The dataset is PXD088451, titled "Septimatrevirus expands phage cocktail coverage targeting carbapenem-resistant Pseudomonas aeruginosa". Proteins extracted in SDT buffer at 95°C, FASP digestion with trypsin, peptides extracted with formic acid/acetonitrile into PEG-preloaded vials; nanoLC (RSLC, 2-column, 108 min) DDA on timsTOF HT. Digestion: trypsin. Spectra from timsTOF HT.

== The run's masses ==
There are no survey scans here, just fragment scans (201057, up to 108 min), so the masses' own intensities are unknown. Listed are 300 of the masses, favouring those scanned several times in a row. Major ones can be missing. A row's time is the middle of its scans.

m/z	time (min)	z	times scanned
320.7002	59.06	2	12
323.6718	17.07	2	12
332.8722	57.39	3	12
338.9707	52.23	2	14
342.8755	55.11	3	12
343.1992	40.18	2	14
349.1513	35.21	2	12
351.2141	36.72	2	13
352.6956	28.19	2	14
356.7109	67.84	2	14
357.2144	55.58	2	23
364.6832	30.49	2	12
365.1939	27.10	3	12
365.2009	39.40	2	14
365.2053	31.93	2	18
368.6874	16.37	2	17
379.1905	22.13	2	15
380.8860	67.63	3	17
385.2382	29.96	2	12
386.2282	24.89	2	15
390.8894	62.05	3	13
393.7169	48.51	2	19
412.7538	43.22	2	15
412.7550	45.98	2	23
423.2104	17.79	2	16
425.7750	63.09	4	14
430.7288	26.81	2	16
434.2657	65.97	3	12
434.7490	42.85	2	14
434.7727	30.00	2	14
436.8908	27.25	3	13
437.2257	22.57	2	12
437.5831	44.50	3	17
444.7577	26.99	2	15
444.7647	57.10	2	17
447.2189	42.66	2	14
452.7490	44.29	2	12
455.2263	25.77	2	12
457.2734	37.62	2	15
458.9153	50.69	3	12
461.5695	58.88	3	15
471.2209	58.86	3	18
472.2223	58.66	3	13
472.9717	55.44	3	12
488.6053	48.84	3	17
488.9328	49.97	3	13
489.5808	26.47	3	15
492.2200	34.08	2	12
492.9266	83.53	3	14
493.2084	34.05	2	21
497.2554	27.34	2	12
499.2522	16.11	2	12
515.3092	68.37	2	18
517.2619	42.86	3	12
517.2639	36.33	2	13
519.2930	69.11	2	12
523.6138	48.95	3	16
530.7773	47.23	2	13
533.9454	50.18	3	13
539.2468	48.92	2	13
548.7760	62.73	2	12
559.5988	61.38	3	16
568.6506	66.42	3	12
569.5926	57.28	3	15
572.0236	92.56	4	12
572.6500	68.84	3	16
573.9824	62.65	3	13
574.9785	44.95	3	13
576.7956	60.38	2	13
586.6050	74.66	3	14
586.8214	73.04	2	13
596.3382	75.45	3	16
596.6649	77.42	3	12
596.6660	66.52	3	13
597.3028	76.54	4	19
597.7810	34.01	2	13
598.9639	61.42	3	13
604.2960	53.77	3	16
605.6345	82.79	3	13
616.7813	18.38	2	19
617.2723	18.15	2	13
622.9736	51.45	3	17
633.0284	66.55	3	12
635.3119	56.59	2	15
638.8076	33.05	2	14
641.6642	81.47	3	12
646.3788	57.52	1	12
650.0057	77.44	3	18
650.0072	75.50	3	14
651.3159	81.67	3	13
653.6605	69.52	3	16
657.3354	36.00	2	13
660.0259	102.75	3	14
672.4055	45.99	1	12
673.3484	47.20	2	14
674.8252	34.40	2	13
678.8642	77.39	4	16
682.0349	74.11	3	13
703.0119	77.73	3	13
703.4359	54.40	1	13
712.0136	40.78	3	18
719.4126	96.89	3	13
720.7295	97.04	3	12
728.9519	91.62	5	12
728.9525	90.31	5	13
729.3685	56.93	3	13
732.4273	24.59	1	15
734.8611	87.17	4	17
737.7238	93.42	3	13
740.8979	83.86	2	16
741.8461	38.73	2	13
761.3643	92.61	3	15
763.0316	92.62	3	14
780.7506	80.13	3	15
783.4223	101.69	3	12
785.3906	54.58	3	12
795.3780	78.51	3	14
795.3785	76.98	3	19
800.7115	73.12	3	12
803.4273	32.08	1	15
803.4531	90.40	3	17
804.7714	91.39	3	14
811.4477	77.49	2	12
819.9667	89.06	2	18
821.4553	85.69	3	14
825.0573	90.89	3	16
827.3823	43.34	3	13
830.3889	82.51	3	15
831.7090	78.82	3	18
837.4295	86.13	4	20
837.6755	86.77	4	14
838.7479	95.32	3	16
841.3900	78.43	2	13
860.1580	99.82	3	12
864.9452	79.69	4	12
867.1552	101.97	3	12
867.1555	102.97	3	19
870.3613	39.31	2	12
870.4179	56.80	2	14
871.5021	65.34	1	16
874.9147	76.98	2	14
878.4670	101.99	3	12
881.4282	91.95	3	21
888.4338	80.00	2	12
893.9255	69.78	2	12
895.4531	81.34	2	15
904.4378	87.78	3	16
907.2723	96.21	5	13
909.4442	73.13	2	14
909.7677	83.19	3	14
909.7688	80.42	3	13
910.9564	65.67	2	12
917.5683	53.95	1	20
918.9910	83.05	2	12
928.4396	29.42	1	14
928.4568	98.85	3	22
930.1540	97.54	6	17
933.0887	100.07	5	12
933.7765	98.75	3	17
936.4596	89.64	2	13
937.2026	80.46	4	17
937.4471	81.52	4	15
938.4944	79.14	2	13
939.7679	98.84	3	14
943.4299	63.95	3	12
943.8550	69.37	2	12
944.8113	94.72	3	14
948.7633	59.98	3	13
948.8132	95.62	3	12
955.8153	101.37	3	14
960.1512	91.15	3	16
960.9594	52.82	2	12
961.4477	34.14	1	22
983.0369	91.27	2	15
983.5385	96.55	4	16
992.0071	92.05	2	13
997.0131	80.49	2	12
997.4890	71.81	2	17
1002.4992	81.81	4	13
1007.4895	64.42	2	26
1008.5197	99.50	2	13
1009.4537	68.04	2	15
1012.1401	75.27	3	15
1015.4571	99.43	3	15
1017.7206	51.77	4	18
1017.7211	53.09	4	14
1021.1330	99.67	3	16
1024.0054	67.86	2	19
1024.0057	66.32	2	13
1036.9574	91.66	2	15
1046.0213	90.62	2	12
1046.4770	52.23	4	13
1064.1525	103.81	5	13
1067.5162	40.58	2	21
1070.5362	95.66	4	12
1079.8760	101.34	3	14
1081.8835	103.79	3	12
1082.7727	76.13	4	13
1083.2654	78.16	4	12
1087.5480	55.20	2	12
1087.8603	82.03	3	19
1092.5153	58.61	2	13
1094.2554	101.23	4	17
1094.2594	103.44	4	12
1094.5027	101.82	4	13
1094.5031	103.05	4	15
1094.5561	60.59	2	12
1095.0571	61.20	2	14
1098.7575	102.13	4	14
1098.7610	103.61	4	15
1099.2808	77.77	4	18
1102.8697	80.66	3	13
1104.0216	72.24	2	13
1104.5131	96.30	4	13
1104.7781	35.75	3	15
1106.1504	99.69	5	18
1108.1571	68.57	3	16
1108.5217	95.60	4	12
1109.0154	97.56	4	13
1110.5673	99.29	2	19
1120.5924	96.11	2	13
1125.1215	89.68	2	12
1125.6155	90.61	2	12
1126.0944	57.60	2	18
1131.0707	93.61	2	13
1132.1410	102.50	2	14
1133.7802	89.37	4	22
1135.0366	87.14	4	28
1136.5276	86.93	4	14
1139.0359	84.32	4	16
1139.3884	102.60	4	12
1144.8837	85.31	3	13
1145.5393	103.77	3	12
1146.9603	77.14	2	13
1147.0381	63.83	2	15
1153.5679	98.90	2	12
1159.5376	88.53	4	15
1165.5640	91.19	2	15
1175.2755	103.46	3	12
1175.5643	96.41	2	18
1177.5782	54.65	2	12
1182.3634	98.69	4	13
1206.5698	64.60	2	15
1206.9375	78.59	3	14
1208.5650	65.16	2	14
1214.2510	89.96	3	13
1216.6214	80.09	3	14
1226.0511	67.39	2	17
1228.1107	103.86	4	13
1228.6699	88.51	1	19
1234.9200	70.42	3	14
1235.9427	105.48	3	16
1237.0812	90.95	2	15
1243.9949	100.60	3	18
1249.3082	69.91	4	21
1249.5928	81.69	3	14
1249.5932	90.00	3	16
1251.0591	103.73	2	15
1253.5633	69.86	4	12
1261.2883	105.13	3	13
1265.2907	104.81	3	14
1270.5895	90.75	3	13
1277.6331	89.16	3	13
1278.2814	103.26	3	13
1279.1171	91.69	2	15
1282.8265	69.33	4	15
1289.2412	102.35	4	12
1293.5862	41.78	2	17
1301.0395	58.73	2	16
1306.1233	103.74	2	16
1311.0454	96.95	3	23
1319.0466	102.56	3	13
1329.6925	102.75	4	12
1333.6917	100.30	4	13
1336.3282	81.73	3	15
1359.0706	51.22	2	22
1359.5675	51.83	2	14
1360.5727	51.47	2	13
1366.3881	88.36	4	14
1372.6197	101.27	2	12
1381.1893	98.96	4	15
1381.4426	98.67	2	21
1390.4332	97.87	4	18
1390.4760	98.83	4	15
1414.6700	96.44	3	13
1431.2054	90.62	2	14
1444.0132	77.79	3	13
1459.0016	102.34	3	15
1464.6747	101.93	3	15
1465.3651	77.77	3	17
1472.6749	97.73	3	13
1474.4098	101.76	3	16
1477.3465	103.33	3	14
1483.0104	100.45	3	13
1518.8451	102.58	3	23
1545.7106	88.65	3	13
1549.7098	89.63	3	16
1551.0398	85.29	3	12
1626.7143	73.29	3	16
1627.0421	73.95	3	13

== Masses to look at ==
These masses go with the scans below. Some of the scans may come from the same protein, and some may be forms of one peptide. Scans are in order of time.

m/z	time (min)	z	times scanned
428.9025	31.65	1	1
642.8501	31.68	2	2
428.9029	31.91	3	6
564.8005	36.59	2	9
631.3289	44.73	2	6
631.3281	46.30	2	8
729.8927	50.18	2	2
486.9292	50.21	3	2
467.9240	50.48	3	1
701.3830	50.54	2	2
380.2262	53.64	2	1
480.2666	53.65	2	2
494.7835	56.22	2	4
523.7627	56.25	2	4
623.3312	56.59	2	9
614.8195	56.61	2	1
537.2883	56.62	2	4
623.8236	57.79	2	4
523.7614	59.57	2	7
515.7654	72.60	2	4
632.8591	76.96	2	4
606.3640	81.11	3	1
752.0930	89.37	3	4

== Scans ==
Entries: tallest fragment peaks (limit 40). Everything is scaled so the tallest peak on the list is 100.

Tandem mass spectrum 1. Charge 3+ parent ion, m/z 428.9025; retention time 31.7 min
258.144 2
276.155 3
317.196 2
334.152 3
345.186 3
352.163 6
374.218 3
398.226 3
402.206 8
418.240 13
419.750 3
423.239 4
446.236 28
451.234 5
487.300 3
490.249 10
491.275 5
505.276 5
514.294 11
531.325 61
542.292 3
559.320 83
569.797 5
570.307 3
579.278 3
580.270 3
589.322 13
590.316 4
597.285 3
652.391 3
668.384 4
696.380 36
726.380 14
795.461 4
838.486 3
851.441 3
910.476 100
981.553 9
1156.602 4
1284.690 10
Sequence: RTSTIHVDVEK 99%
Identified fragments: y2-H2O 258.144; y2 276.155; a3 317.196; b3 345.186; int. HVD 352.163; b7 2+ 398.226; a4 418.240; b4 446.236; int. HVDV 451.234; y4 490.249; b9 2+ 505.276; a5 531.325; b5-NH3 542.292; b5 559.320; b10 2+ 569.797; y5 589.322; a6 668.384; b6 696.380; y6 726.380; b8 910.476; prec 1284.690

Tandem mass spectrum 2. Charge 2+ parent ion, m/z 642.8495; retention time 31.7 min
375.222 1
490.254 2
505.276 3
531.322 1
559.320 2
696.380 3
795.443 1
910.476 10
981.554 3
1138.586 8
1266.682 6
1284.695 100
The same neutral mass as scan 1, in a different charge state and at about the same time. The peaks in common include scan 1's b5, b6, b8, b9 2+ and y4.
Sequence: RTSTIHVDVEK 99%
Identified fragments: y3 375.222; y4 490.254; b9 2+ 505.276; a5 531.322; b5 559.320; b6 696.380; b7 795.443; b8 910.476; b10 1138.586; prec 1284.695

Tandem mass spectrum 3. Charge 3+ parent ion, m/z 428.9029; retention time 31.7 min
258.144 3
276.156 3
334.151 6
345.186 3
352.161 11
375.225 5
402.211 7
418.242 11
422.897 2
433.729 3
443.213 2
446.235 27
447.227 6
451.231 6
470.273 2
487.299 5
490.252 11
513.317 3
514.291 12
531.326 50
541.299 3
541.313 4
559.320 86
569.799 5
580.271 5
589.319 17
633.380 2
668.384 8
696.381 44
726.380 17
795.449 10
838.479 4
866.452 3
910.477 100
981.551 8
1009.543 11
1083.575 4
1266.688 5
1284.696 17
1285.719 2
Same precursor as scan 1 and at about the same time. Shared peaks include that scan's b5, b6, b8, b10 2+, y2, y4, y5 and y6.
Sequence: RTSTIHVDVEK 99%
Identified fragments: y2-H2O 258.144; y2 276.156; b3 345.186; int. HVD 352.161; y3 375.225; a4 418.242; prec-H2O 3+ 422.897; int. VDVE 443.213; b4 446.235; b8-NH3 2+ 447.227; int. HVDV 451.231; y4 490.252; a5 531.326; b5-H2O 541.313; b5 559.320; b10 2+ 569.799; y5 589.319; a6 668.384; b6 696.381; y6 726.380; b7 795.449; b8 910.477; a9 981.551; b9 1009.543; prec 1284.696

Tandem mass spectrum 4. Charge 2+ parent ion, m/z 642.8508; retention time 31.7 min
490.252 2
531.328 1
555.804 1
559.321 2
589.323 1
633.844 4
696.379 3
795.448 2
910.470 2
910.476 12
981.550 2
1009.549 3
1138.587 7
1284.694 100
Same neutral mass as scan 3, at another charge and at about the same time. Recurring here: scan 3's b5, b6, b7, b8, b9, y4 and y5.
Sequence: RTSTIHVDVEK 99%
Identified fragments: y4 490.252; a5 531.328; b5 559.321; y5 589.323; prec-H2O 2+ 633.844; b6 696.379; b7 795.448; b8 910.476; a9 981.550; b9 1009.549; b10 1138.587; prec 1284.694

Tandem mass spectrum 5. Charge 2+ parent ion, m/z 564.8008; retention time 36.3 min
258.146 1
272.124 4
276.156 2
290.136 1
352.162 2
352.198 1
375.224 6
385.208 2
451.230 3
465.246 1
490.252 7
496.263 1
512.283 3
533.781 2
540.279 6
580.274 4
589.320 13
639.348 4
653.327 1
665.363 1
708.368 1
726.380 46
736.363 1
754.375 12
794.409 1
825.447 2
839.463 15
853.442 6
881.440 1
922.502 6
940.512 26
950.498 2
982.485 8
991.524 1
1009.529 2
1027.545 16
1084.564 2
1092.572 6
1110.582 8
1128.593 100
Compared with scan 2, this peptide measures about 156.10 Da lighter. The peaks in common include scan 2's y3 and y4. Shifted by that mass: scan 2's b6 to 540.279 (b5 here), b7 to 639.348 (b6 here), b8 to 754.375 (b7 here), b10 to 982.485 (b9 here).
Sequence: TSTIHVDVEK 99%
Identified fragments: y2-H2O 258.146; b3-H2O 272.124; y2 276.156; b3 290.136; int. HVD 352.162; int. TIH 352.198; y3 375.224; b4-H2O 385.208; int. HVDV 451.230; int. IHVD 465.246; y4 490.252; a5 512.283; b5 540.279; y5 589.320; b6 639.348; y6-H2O 708.368; y6 726.380; b7-H2O 736.363; b7 754.375; a8 825.447; y7 839.463; b8 853.442; y8-H2O 922.502; y8 940.512; b9 982.485; y9-H2O 1009.529; y9 1027.545; prec 1128.593

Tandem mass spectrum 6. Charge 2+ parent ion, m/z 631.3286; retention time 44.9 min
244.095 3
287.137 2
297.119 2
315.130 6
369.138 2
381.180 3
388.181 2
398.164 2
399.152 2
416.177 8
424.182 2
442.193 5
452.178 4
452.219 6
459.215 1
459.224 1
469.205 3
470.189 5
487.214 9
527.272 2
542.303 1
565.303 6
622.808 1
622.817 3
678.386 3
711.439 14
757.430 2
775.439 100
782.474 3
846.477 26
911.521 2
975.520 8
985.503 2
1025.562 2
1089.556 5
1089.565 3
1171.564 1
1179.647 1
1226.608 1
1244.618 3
Sequence: TANEAPLLAM[Oxidation]SK 99%
Identified fragments: int. NE 244.095; b3 287.137; int. ANE-H2O 297.119; int. ANE 315.130; y3 381.180; a4 388.181; b4-H2O 398.164; b4-NH3 399.152; b4 416.177; y4 452.219; a5 459.224; b5-H2O 469.205; b5-NH3 470.189; b5 487.214; int. PLLAM[Oxidation] 542.303; y5 565.303; prec-NH3 2+ 622.817; y6 678.386; y7-CH4SO 711.439; y7-H2O 757.430; y7 775.439; y8-CH4SO 782.474; y8 846.477; y9-CH4SO 911.521; y9 975.520; y10-CH4SO 1025.562; y10 1089.565

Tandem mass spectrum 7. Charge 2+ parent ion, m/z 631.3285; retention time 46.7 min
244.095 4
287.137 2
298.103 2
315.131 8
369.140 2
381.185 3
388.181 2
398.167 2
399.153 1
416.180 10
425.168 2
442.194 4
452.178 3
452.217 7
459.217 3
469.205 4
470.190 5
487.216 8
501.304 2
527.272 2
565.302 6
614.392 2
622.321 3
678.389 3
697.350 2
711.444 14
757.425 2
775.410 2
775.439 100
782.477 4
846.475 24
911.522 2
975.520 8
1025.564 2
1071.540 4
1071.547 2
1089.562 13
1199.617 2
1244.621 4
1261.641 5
The same precursor as scan 6, but 2 min later. Shared peaks include that scan's y3, y4, y5, y6, y7, y8, y9 and y10.
Sequence: TANEAPLLAM[Oxidation]SK 99%
Identified fragments: int. NE 244.095; b3 287.137; int. ANE 315.131; y3 381.185; a4 388.181; b4-H2O 398.167; b4-NH3 399.153; b4 416.180; y4 452.217; a5 459.217; b5-H2O 469.205; b5-NH3 470.190; b5 487.216; y5-CH4SO 501.304; y5 565.302; y6-CH4SO 614.392; prec-H2O 2+ 622.321; y6 678.389; b7 697.350; y7-CH4SO 711.444; y7-H2O 757.425; y7 775.439; y8-CH4SO 782.477; y8 846.475; y9-CH4SO 911.522; y9 975.520; y10-CH4SO 1025.564; y10-H2O 1071.547; y10 1089.562; prec 1261.641

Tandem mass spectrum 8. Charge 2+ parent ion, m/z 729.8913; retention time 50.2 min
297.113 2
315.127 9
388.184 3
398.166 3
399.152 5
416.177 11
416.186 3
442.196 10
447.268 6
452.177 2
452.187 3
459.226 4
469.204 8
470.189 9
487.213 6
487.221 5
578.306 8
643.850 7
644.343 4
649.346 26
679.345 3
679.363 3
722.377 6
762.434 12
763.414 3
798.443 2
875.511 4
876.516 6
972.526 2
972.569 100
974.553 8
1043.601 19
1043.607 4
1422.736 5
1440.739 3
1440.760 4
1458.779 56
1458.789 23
Against scan 6, the neutral mass is about 197.13 Da heavier. Shared peaks include scan 6's b4 and b5. Moved by the same mass: that scan's y3 to 578.306 (y4 here), y4 to 649.346 (y5 here), y5 to 762.434 (y6 here), y6 to 875.511 (y7 here), y7 to 972.569 (y8 here).
Sequence: TANEAPLLAMSK[Carbamidomethyl]R 70%
Identified fragments: int. ANE 315.127; a4 388.184; b4-H2O 398.166; b4-NH3 399.152; b4 416.177; y3 447.268; b5-H2O 469.204; b5-NH3 470.189; b5 487.213; y4 578.306; y11 2+ 643.850; y5 649.346; b7-H2O 679.345; y12 2+ 679.363; y6 762.434; y7 875.511; y8 972.569; y9 1043.601; prec 1458.779

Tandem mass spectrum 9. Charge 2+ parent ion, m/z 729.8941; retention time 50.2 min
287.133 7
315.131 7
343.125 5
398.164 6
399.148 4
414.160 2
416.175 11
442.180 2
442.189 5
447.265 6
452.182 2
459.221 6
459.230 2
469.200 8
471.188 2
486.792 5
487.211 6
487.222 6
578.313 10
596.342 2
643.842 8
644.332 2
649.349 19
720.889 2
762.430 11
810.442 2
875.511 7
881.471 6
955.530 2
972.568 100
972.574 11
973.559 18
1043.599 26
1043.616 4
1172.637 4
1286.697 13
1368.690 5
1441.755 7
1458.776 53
Against scan 6, the neutral mass is about 197.13 Da heavier. Shared peaks include that scan's b3, b4 and b5. Moved by the same mass: that scan's y3 to 578.313 (y4 here), y4 to 649.349 (y5 here), y5 to 762.430 (y6 here), y6 to 875.511 (y7 here), y7 to 972.568 (y8 here).
Sequence: TANEAPLLAMSK[Carbamidomethyl]R 70%
Identified fragments: b3 287.133; int. ANE 315.131; b4-H2O 398.164; b4-NH3 399.148; b4 416.175; y3 447.265; a5 459.221; b5-H2O 469.200; y8 2+ 486.792; b5 487.211; y4 578.313; y11 2+ 643.842; y5 649.349; prec-H2O 2+ 720.889; y6 762.430; b8 810.442; y7 875.511; b9 881.471; y8-NH3 955.530; y8 972.568; y9 1043.599; y10 1172.637; y11 1286.697; prec 1458.776

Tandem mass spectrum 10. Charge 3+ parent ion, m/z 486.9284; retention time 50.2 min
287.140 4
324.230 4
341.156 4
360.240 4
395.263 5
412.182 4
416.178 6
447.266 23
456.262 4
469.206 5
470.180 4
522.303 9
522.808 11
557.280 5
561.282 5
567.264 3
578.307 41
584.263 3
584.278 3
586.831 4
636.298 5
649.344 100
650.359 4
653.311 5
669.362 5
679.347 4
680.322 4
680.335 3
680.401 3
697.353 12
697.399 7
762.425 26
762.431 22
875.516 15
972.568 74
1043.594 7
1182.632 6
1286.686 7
Relative to scan 6, this peptide measures about 197.12 Da heavier. Recurring here: that scan's b3 and b4. Shifted by that mass: scan 6's y3 to 578.307 (y4 here), y4 to 649.344 (y5 here), y5 to 762.431 (y6 here), y6 to 875.516 (y7 here), y7 to 972.568 (y8 here).
Sequence: TANEAPLLAMSK[Carbamidomethyl]R 75%
Identified fragments: b3 287.140; int. PLL 324.230; y2 360.240; int. APLL 395.263; int. NEAP 412.182; b4 416.178; y3 447.266; b5-H2O 469.206; b5-NH3 470.180; y9 2+ 522.303; y9 2+ 13C 522.808; y4-NH3 561.282; y4 578.307; b6 584.263; y10 2+ 586.831; y5 649.344; a7 669.362; b7-H2O 679.347; b7-NH3 680.322; b7 697.353; y6 762.431; y7 875.516; y8 972.568; y9 1043.594; y11 1286.686

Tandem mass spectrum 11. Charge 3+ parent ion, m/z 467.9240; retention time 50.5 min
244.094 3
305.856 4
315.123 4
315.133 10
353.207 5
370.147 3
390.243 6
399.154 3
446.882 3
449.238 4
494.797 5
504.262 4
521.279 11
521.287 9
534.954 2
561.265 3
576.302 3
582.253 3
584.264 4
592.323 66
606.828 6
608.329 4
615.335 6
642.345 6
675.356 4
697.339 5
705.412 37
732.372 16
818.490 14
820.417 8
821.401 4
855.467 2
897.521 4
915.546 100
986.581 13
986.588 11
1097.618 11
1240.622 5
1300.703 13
Compared with scan 6, this peptide measures about 140.11 Da heavier. Shifted by that mass: that scan's y3 to 521.287 (y4 here), y4 to 592.323 (y5 here), y5 to 705.412 (y6 here), y6 to 818.490 (y7 here), y7 to 915.546 (y8 here).
Sequence: TANEAPLLAMSKR 99%
Identified fragments: int. NE 244.094; y6 2+ 353.207; y3 390.243; b4-NH3 399.154; y4-NH3 504.262; y4 521.287; b6 584.264; y5 592.323; y11-NH3 2+ 606.828; y11 2+ 615.335; y12-NH3 2+ 642.345; y6 705.412; y7 818.490; y8-H2O 897.521; y8 915.546; y9 986.581; y10-H2O 1097.618; y12 1300.703

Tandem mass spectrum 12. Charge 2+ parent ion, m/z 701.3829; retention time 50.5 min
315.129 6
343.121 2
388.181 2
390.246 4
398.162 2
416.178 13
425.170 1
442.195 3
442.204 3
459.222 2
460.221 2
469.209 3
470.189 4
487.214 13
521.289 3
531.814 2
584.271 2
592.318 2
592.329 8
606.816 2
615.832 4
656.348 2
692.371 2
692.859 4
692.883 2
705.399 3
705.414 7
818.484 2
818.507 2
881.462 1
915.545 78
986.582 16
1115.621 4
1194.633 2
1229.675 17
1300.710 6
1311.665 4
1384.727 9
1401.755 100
Same neutral mass as scan 11, at another charge and at about the same time. Shared peaks include that scan's y3, y4, y5, y6, y7, y8, y9 and y12.
Sequence: TANEAPLLAMSKR 99%
Identified fragments: int. ANE 315.129; a4 388.181; y3 390.246; b4-H2O 398.162; b4 416.178; a5 459.222; b5-H2O 469.209; b5-NH3 470.189; b5 487.214; y4 521.289; b6 584.271; y5 592.329; y11-NH3 2+ 606.816; prec-H2O 2+ 692.371; prec-NH3 2+ 692.859; y6 705.414; y7 818.484; b9 881.462; y8 915.545; y9 986.582; y10 1115.621; y11 1229.675; y12 1300.710; prec 1401.755

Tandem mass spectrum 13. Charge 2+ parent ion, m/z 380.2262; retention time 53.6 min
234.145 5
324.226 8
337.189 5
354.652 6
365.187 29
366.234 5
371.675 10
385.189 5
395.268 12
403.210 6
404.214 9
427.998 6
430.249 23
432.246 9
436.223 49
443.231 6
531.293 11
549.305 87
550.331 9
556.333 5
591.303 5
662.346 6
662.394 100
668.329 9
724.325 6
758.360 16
Sequence: PLLAMSK 99%
Identified fragments: y2 234.145; b3 324.226; y3 365.187; b4 395.268; y4 436.223; y5-H2O 531.293; y5 549.305; y6 662.394

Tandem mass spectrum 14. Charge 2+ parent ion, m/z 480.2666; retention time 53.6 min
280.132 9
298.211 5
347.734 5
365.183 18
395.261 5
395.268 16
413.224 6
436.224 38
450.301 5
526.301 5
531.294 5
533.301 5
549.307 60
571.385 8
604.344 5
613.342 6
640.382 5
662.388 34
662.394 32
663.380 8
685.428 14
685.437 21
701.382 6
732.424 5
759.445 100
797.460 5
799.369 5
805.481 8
Against scan 13, the neutral mass is about 200.08 Da heavier. The peaks in common include that scan's y3, y4, y5 and y6.
Sequence: EAPLLAMSK 99%
Identified fragments: b3-H2O 280.132; int. LLA 298.211; y3 365.183; int. APLL 395.268; y4 436.224; y5-H2O 531.294; y5 549.307; int. PLLAMS 613.342; y6 662.388; y7 759.445

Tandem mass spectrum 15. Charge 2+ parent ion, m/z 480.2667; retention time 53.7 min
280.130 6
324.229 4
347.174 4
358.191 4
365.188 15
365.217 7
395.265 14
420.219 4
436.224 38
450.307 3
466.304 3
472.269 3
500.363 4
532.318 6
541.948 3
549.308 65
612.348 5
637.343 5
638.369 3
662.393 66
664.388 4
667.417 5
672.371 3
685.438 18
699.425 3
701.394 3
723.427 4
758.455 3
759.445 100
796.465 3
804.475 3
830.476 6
Same precursor as scan 14 and at about the same time. Shared peaks include scan 14's y3, y4, y5, y6 and y7.
Sequence: EAPLLAMSK 99%
Identified fragments: b3-H2O 280.130; int. PLL 324.229; y3-H2O 347.174; y3 365.188; int. APLL 395.265; y4 436.224; y5 549.308; y6 662.393; y7 759.445; y8 830.476

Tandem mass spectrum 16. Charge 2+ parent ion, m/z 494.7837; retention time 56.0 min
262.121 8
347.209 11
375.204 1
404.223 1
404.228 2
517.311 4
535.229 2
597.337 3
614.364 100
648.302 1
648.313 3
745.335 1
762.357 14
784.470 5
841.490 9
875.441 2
Sequence: FGGIPLTQR 99%
Identified fragments: b3 262.121; a4 347.209; b4 375.204; y3 404.223; y4 517.311; y5-NH3 597.337; y5 614.364; y7 784.470; y8 841.490

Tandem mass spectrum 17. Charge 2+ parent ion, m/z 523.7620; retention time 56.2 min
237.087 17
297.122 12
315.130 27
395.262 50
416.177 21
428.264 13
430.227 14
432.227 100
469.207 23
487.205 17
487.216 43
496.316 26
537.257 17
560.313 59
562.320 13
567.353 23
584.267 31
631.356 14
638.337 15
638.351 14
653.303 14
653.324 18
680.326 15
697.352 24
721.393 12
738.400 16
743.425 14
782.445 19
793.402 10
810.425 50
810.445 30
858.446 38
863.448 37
Against scan 7, this peptide measures about 215.13 Da lighter. Shared peaks include that scan's b4, b5 and b7. Moved by the same mass: scan 7's y4 to 237.087 (y2 here), y7 to 560.313 (y5 here), y8 to 631.356 (y6 here).
Sequence: TANEAPLLAM[Oxidation] 98%
Identified fragments: y2 237.087; int. ANE-H2O 297.122; int. ANE 315.130; b4 416.177; b5-H2O 469.207; b5 487.216; y5-CH4SO 496.316; y5 560.313; y6-CH4SO 567.353; b6 584.267; y6 631.356; b7-NH3 680.326; b7 697.352; a8 782.445; b8-NH3 793.402; b8 810.445

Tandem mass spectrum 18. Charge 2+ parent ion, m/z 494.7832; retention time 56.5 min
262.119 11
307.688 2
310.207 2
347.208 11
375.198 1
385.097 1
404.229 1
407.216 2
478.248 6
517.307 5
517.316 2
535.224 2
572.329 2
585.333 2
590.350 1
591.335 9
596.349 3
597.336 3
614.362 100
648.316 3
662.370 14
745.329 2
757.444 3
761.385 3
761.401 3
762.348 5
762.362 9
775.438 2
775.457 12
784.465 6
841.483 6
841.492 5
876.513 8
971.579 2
Same precursor as scan 16 and at about the same time. The peaks in common include that scan's b3, b4, y3, y4, y5, y7 and y8.
Sequence: FGGIPLTQR 99%
Identified fragments: b3 262.119; y5 2+ 307.688; a4 347.208; b4 375.198; y3 404.229; y4 517.307; b6 585.333; y5-H2O 596.349; y5-NH3 597.336; y5 614.362; y7 784.465; y8 841.492

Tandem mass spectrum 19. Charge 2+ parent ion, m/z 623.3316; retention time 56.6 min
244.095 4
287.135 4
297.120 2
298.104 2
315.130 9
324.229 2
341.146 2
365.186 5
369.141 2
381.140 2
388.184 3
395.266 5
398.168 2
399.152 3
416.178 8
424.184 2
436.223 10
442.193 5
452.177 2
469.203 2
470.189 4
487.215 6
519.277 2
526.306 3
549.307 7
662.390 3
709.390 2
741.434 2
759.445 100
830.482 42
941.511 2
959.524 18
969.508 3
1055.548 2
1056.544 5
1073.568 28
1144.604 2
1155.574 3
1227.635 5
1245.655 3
Compared with scan 7, the neutral mass is about 15.99 Da lighter. The peaks in common include scan 7's b3, b4 and b5. Shifted by that mass: scan 7's y3 to 365.186, y4 to 436.223, y5 to 549.307, y6 to 662.390, y7 to 759.445.
Sequence: TANEAPLLAMSK 99%
Identified fragments: int. NE 244.095; b3 287.135; int. ANE-H2O 297.120; int. ANE 315.130; int. PLL 324.229; y3 365.186; a4 388.184; int. APLL 395.266; b4-H2O 398.168; b4-NH3 399.152; b4 416.178; y4 436.223; b5-H2O 469.203; b5-NH3 470.189; b5 487.215; int. PLLAM 526.306; y5 549.307; y6 662.390; y7-H2O 741.434; y7 759.445; y8 830.482; y9-H2O 941.511; y9 959.524; y10-H2O 1055.548; y10-NH3 1056.544; y10 1073.568; y11 1144.604; prec 1245.655

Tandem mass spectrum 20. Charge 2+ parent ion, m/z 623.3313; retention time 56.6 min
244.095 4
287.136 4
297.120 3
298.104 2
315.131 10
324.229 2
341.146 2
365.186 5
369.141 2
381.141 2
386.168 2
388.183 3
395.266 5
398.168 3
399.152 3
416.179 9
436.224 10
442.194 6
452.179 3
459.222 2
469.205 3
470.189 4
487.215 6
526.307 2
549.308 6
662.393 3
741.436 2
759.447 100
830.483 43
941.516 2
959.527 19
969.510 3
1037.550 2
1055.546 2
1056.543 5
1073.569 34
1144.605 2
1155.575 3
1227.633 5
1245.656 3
Same precursor as scan 19 and at about the same time. The peaks in common include scan 19's y4, y5, y6, y7, y8, y9, y10 and y11.
Sequence: TANEAPLLAMSK 99%
Identified fragments: int. NE 244.095; b3 287.136; int. ANE-H2O 297.120; int. ANE 315.131; int. PLL 324.229; y3 365.186; int. ANEA 386.168; a4 388.183; int. APLL 395.266; b4-H2O 398.168; b4-NH3 399.152; b4 416.179; y4 436.224; a5 459.222; b5-H2O 469.205; b5-NH3 470.189; b5 487.215; int. PLLAM 526.307; y5 549.308; y6 662.393; y7-H2O 741.436; y7 759.447; y8 830.483; y9-H2O 941.516; y9 959.527; y10-NH3 1056.543; y10 1073.569; y11 1144.605; prec 1245.656

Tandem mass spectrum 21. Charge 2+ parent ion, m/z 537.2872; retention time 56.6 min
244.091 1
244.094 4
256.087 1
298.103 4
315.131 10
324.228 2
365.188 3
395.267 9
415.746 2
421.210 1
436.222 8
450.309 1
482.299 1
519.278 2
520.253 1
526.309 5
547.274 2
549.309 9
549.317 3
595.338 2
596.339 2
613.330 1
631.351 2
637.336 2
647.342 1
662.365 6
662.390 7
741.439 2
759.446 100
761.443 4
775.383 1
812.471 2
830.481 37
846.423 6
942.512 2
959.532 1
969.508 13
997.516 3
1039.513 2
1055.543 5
Compared with scan 15, this peptide measures about 114.04 Da heavier. The peaks in common include scan 15's y3, y4, y5, y6, y7 and y8.
Sequence: NEAPLLAMSK 99%
Identified fragments: b2 244.094; b3-NH3 298.103; b3 315.131; int. PLL 324.228; y3 365.188; int. APLL 395.267; y8 2+ 415.746; y4 436.222; int. PLLAM 526.309; y5 549.309; y6 662.390; y7-H2O 741.439; y7 759.446; y8-H2O 812.471; y8 830.481; y9-NH3 942.512; y9 959.532

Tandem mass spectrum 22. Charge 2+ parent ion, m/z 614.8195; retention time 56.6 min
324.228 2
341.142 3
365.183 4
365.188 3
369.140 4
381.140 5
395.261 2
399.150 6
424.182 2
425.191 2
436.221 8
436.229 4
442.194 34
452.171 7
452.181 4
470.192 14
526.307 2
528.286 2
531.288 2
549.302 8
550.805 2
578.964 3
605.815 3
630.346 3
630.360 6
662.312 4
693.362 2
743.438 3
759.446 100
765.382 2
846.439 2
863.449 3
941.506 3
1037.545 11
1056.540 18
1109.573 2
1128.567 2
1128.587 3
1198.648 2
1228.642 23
Relative to scan 20, the neutral mass is about 17.02 Da lighter. The peaks in common include scan 20's y3, y4, y5 and y7. Moved by the same mass: scan 20's b4 to 399.150, b5 to 470.192, y10 to 1056.540.
Sequence: TAN[Ammonia-loss]EAPLLAMSK 75%
Identified fragments: int. PLL 324.228; y3 365.183; int. AN[Ammonia-loss]EA 369.140; b4-H2O 381.140; int. APLL 395.261; b4 399.150; y4 436.221; a5 442.194; b5-H2O 452.181; b5 470.192; int. PLLAM 526.307; y5-H2O 531.288; y5 549.302; prec-H2O 2+ 605.815; b7-H2O 662.312; y7 759.446; b9-H2O 846.439; y9-H2O 941.506; y10 1056.540; y11-H2O 1109.573

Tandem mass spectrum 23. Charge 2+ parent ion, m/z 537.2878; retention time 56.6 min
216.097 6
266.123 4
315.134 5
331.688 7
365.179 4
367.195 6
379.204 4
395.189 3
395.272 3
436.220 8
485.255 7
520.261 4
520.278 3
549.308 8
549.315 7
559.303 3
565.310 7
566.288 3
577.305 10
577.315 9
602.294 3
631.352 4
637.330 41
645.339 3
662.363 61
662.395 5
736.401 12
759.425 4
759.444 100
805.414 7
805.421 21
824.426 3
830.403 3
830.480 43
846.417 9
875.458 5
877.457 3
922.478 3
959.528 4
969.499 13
Same precursor as scan 21 and at about the same time. Recurring here: scan 21's b3, y3, y4, y5, y6, y7, y8 and y9.
Sequence: NEAPLLAMSK 99%
Identified fragments: a2 216.097; b3 315.134; y3 365.179; y4 436.220; y5 549.308; y6 662.395; y7 759.444; y8 830.480; y9 959.528

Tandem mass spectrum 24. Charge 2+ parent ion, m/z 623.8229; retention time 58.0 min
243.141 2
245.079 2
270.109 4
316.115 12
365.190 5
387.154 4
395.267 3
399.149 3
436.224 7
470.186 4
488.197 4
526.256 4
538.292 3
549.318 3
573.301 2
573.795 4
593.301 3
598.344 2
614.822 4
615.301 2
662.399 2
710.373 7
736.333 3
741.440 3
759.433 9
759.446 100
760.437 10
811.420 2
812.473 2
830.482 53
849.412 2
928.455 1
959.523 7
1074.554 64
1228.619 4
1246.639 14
Relative to scan 19, the neutral mass is about 0.98 Da heavier. Recurring here: that scan's y3, y4, y6, y7, y8 and y9. Moved by the same mass: scan 19's b5 to 488.197, y10 to 1074.554.
Sequence: TAN[Deamidated]EAPLLAMSK 99%
Identified fragments: int. N[Deamidated]E 245.079; b3-H2O 270.109; int. AN[Deamidated]E 316.115; y3 365.190; int. AN[Deamidated]EA 387.154; int. APLL 395.267; b4-H2O 399.149; y4 436.224; b5-H2O 470.186; b5 488.197; y11 2+ 573.301; prec-H2O 2+ 614.822; prec-NH3 2+ 615.301; y6 662.399; y7-H2O 741.440; y7 759.446; b8 811.420; y8-H2O 812.473; y8 830.482; y9 959.523; y10 1074.554; prec 1246.639

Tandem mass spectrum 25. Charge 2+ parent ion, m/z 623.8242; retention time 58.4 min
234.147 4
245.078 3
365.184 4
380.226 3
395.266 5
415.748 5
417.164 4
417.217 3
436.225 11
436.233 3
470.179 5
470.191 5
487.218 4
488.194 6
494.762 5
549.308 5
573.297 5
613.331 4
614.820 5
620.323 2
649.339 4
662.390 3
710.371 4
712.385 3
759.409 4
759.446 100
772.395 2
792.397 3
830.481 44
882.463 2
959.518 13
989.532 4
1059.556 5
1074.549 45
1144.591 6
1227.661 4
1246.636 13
Same precursor as scan 24 and at about the same time. The peaks in common include scan 24's y3, y4, y6, y7, y8, y9, y10 and y11 2+.
Sequence: TAN[Deamidated]EAPLLAMSK 99%
Identified fragments: y2 234.147; int. N[Deamidated]E 245.078; y3 365.184; y7 2+ 380.226; int. APLL 395.266; y8 2+ 415.748; b4 417.164; y4 436.225; b5-H2O 470.191; b5 488.194; y5 549.308; y11 2+ 573.297; prec-H2O 2+ 614.820; y6 662.390; y7 759.446; y8 830.481; b9 882.463; y9 959.518; y10 1074.549; prec 1246.636

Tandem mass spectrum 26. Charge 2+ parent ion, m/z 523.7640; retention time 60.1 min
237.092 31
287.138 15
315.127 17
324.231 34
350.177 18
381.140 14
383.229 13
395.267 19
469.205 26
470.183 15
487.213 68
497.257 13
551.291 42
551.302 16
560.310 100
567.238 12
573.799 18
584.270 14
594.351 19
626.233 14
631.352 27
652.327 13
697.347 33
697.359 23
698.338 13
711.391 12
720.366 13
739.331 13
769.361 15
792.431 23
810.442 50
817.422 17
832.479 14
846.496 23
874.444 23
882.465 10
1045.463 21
Same precursor as scan 17, but 4 min later. Shared peaks include scan 17's b5, b6, b7, b8, y2, y5 and y6.
Sequence: TANEAPLLAM[Oxidation] 99%
Identified fragments: y2 237.092; b3 287.138; int. PLL 324.231; y3 350.177; int. APLL 395.267; b5-H2O 469.205; b5-NH3 470.183; b5 487.213; y5 560.310; b6-NH3 567.238; b6 584.270; y6 631.352; b7 697.347; b8-H2O 792.431; b8 810.442; y8 874.444

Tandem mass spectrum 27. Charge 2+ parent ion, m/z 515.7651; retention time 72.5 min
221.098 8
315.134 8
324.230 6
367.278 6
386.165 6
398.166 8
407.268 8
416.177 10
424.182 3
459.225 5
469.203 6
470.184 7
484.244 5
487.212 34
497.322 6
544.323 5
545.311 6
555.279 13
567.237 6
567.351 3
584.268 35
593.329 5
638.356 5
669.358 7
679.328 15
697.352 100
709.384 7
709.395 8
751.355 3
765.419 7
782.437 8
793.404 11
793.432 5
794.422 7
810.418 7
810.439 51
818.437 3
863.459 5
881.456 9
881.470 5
Relative to scan 17, the neutral mass is about 15.99 Da lighter. Recurring here: scan 17's b4, b5, b6, b7 and b8. Moved by the same mass: that scan's y2 to 221.098, y5 to 544.323.
Sequence: TANEAPLLAM 99%
Identified fragments: y2 221.098; int. PLL 324.230; int. ANEA 386.165; b4-H2O 398.166; b4 416.177; b5-H2O 469.203; b5-NH3 470.184; b5 487.212; y5 544.323; b6-NH3 567.237; b6 584.268; a7 669.358; b7-H2O 679.328; b7 697.352; a8 782.437; b8-NH3 793.404; b8 810.439; b9-H2O 863.459; b9 881.470

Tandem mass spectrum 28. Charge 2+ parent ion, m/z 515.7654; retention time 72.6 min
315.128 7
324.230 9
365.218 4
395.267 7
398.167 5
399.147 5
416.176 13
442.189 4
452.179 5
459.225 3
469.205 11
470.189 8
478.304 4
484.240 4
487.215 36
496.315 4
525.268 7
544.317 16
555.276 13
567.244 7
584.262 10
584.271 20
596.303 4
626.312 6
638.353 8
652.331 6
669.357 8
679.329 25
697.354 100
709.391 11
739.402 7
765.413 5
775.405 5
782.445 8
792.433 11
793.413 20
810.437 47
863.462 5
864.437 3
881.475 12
The same precursor as scan 27 and at about the same time. The peaks in common include scan 27's b4, b5, b6, b7, b8, b9 and y5.
Sequence: TANEAPLLAM 99%
Identified fragments: int. ANE 315.128; int. PLL 324.230; int. APLL 395.267; b4-H2O 398.167; b4-NH3 399.147; b4 416.176; b5-H2O 469.205; b5-NH3 470.189; b5 487.215; y5 544.317; b6-NH3 567.244; b6 584.271; a7 669.357; b7 697.354; a8 782.445; b8-H2O 792.433; b8-NH3 793.413; b8 810.437; b9-H2O 863.462; b9 881.475

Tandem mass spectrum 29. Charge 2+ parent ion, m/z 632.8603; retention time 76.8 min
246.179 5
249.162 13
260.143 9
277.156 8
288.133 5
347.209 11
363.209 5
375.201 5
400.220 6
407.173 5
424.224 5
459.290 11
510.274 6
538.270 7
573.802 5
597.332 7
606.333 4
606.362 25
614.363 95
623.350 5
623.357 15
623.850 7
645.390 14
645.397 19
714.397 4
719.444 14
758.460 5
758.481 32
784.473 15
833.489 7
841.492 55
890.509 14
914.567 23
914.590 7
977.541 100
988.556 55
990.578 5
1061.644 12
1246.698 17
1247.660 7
Against scan 16, this peptide measures about 276.15 Da heavier. The peaks in common include scan 16's y5, y7 and y8. Shifted by that mass: scan 16's b3 to 538.270 (b5 here).
Sequence: YIFGGIPLTQR 99%
Identified fragments: a2 249.162; b2 277.156; b3 424.224; a5 510.274; b5 538.270; y5-NH3 597.332; y5 614.363; prec-H2O 2+ 623.850; y7 784.473; y8 841.492; y9 988.556

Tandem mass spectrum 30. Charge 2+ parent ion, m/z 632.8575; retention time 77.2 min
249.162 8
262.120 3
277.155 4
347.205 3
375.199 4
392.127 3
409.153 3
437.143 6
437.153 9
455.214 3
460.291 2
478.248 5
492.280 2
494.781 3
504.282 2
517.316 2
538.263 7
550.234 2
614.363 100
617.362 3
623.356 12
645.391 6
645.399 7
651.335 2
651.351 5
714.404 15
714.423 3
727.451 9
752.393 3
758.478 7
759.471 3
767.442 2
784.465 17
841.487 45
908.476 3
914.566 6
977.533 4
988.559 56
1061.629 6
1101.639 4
Same precursor as scan 29 and at about the same time. The peaks in common include scan 29's b2, b5, y5, y7, y8 and y9.
Sequence: YIFGGIPLTQR 99%
Identified fragments: a2 249.162; int. FGG 262.120; b2 277.155; y9 2+ 494.781; y4 517.316; b5 538.263; y5 614.363; a6 623.356; b6 651.351; y6 727.451; y7-NH3 767.442; y7 784.465; y8 841.487; y9 988.559; y10 1101.639

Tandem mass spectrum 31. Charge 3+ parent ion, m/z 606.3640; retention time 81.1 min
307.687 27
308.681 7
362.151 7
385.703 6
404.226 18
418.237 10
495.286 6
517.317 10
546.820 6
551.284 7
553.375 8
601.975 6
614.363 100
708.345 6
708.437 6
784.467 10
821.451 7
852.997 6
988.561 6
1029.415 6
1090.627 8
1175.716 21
Relative to scan 29, this peptide measures about 552.36 Da heavier. Shared peaks include scan 29's y5, y7 and y9. Shifted by that mass: scan 29's b5 to 1090.627 (b10 here).
Sequence: ILKPTYIFGGIPLTQR 90%
Identified fragments: y5 2+ 307.687; y3 404.226; y4 517.317; b5 553.375; y5 614.363; y7 784.467; y9 988.561; b10 1090.627

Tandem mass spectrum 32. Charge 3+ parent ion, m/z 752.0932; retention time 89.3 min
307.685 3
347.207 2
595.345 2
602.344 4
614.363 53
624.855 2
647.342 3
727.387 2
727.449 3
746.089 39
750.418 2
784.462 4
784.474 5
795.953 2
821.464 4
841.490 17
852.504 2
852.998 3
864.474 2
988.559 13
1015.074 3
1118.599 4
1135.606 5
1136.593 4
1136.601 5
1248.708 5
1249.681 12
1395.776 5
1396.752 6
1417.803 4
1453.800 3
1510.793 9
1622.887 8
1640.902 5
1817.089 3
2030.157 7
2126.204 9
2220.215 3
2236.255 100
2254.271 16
Compared with scan 31, the neutral mass is about 437.19 Da heavier. The peaks in common include scan 31's y5, y5 2+, y7 and y9.
Sequence: QPPDILKPTYIFGGIPLTQR 99%
Identified fragments: y5 2+ 307.685; y5 614.363; b11-H2O 2+ 624.855; b6-NH3 647.342; b13-NH3 2+ 727.387; y6 727.449; prec-H2O 3+ 746.089; y7 784.462; y14 2+ 795.953; y8 841.490; y15 2+ 852.504; y15 2+ 13C 852.998; y9 988.559; y18 2+ 1015.074; b10-H2O 1135.606; b10-NH3 1136.601; b11-H2O 1248.708; b11-NH3 1249.681; b12-H2O 1395.776; b12-NH3 1396.752; b14-NH3 1510.793; b15-H2O 1622.887; b15 1640.902; y16 1817.089; y19 2126.204; prec 2254.271

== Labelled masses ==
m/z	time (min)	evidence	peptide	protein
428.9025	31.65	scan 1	RTSTIHVDVEK	Uncharacterized protein (A0A6M4B9T0)
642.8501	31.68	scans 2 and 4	RTSTIHVDVEK	Uncharacterized protein (A0A6M4B9T0)
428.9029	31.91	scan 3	RTSTIHVDVEK	Uncharacterized protein (A0A6M4B9T0)
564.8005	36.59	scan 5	TSTIHVDVEK	Uncharacterized protein (A0A6M4B9T0)
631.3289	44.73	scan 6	TANEAPLLAM[Oxidation]SK	Uncharacterized protein (A0A6M4B9T0)
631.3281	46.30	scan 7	TANEAPLLAM[Oxidation]SK	Uncharacterized protein (A0A6M4B9T0)
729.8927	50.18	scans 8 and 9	TANEAPLLAMSK[Carbamidomethyl]R (uncertain)	Uncharacterized protein (A0A6M4B9T0), if the peptide is right
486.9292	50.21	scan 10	TANEAPLLAMSK[Carbamidomethyl]R (uncertain)	Uncharacterized protein (A0A6M4B9T0), if the peptide is right
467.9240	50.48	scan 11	TANEAPLLAMSKR	Uncharacterized protein (A0A6M4B9T0)
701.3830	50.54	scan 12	TANEAPLLAMSKR	Uncharacterized protein (A0A6M4B9T0)
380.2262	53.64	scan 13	PLLAMSK	Uncharacterized protein (A0A6M4B9T0)
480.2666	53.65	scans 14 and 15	EAPLLAMSK	Uncharacterized protein (A0A6M4B9T0)
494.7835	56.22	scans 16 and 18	FGGIPLTQR	Uncharacterized protein (A0A6M4B9T0)
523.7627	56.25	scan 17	TANEAPLLAM[Oxidation]	Uncharacterized protein (A0A6M4B9T0)
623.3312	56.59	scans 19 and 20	TANEAPLLAMSK	Uncharacterized protein (A0A6M4B9T0)
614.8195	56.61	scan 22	TAN[Ammonia-loss]EAPLLAMSK (uncertain)	Uncharacterized protein (A0A6M4B9T0), if the peptide is right
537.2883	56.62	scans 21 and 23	NEAPLLAMSK	Uncharacterized protein (A0A6M4B9T0)
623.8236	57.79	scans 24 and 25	TAN[Deamidated]EAPLLAMSK	Uncharacterized protein (A0A6M4B9T0)
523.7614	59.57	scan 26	TANEAPLLAM[Oxidation]	Uncharacterized protein (A0A6M4B9T0)
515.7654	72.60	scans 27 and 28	TANEAPLLAM	Uncharacterized protein (A0A6M4B9T0)
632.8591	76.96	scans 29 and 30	YIFGGIPLTQR	Uncharacterized protein (A0A6M4B9T0)
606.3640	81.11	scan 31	ILKPTYIFGGIPLTQR	Uncharacterized protein (A0A6M4B9T0)
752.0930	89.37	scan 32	QPPDILKPTYIFGGIPLTQR	Uncharacterized protein (A0A6M4B9T0)

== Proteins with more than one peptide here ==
- Scans 1, 2, 3, 4, 5, 6, 7, 11, 12, 13, 14, 15, 16, 17, 18, 19, 20, 21, 23, 24, 25, 26, 27, 28, 29, 30, 31 and 32: 12 peptides of Uncharacterized protein (A0A6M4B9T0, Pseudomonas phage Epa15). These scans cover residues 263-282 and 293-315 of its 765 residues. Scans 8, 9, 10 and 22 may belong here too.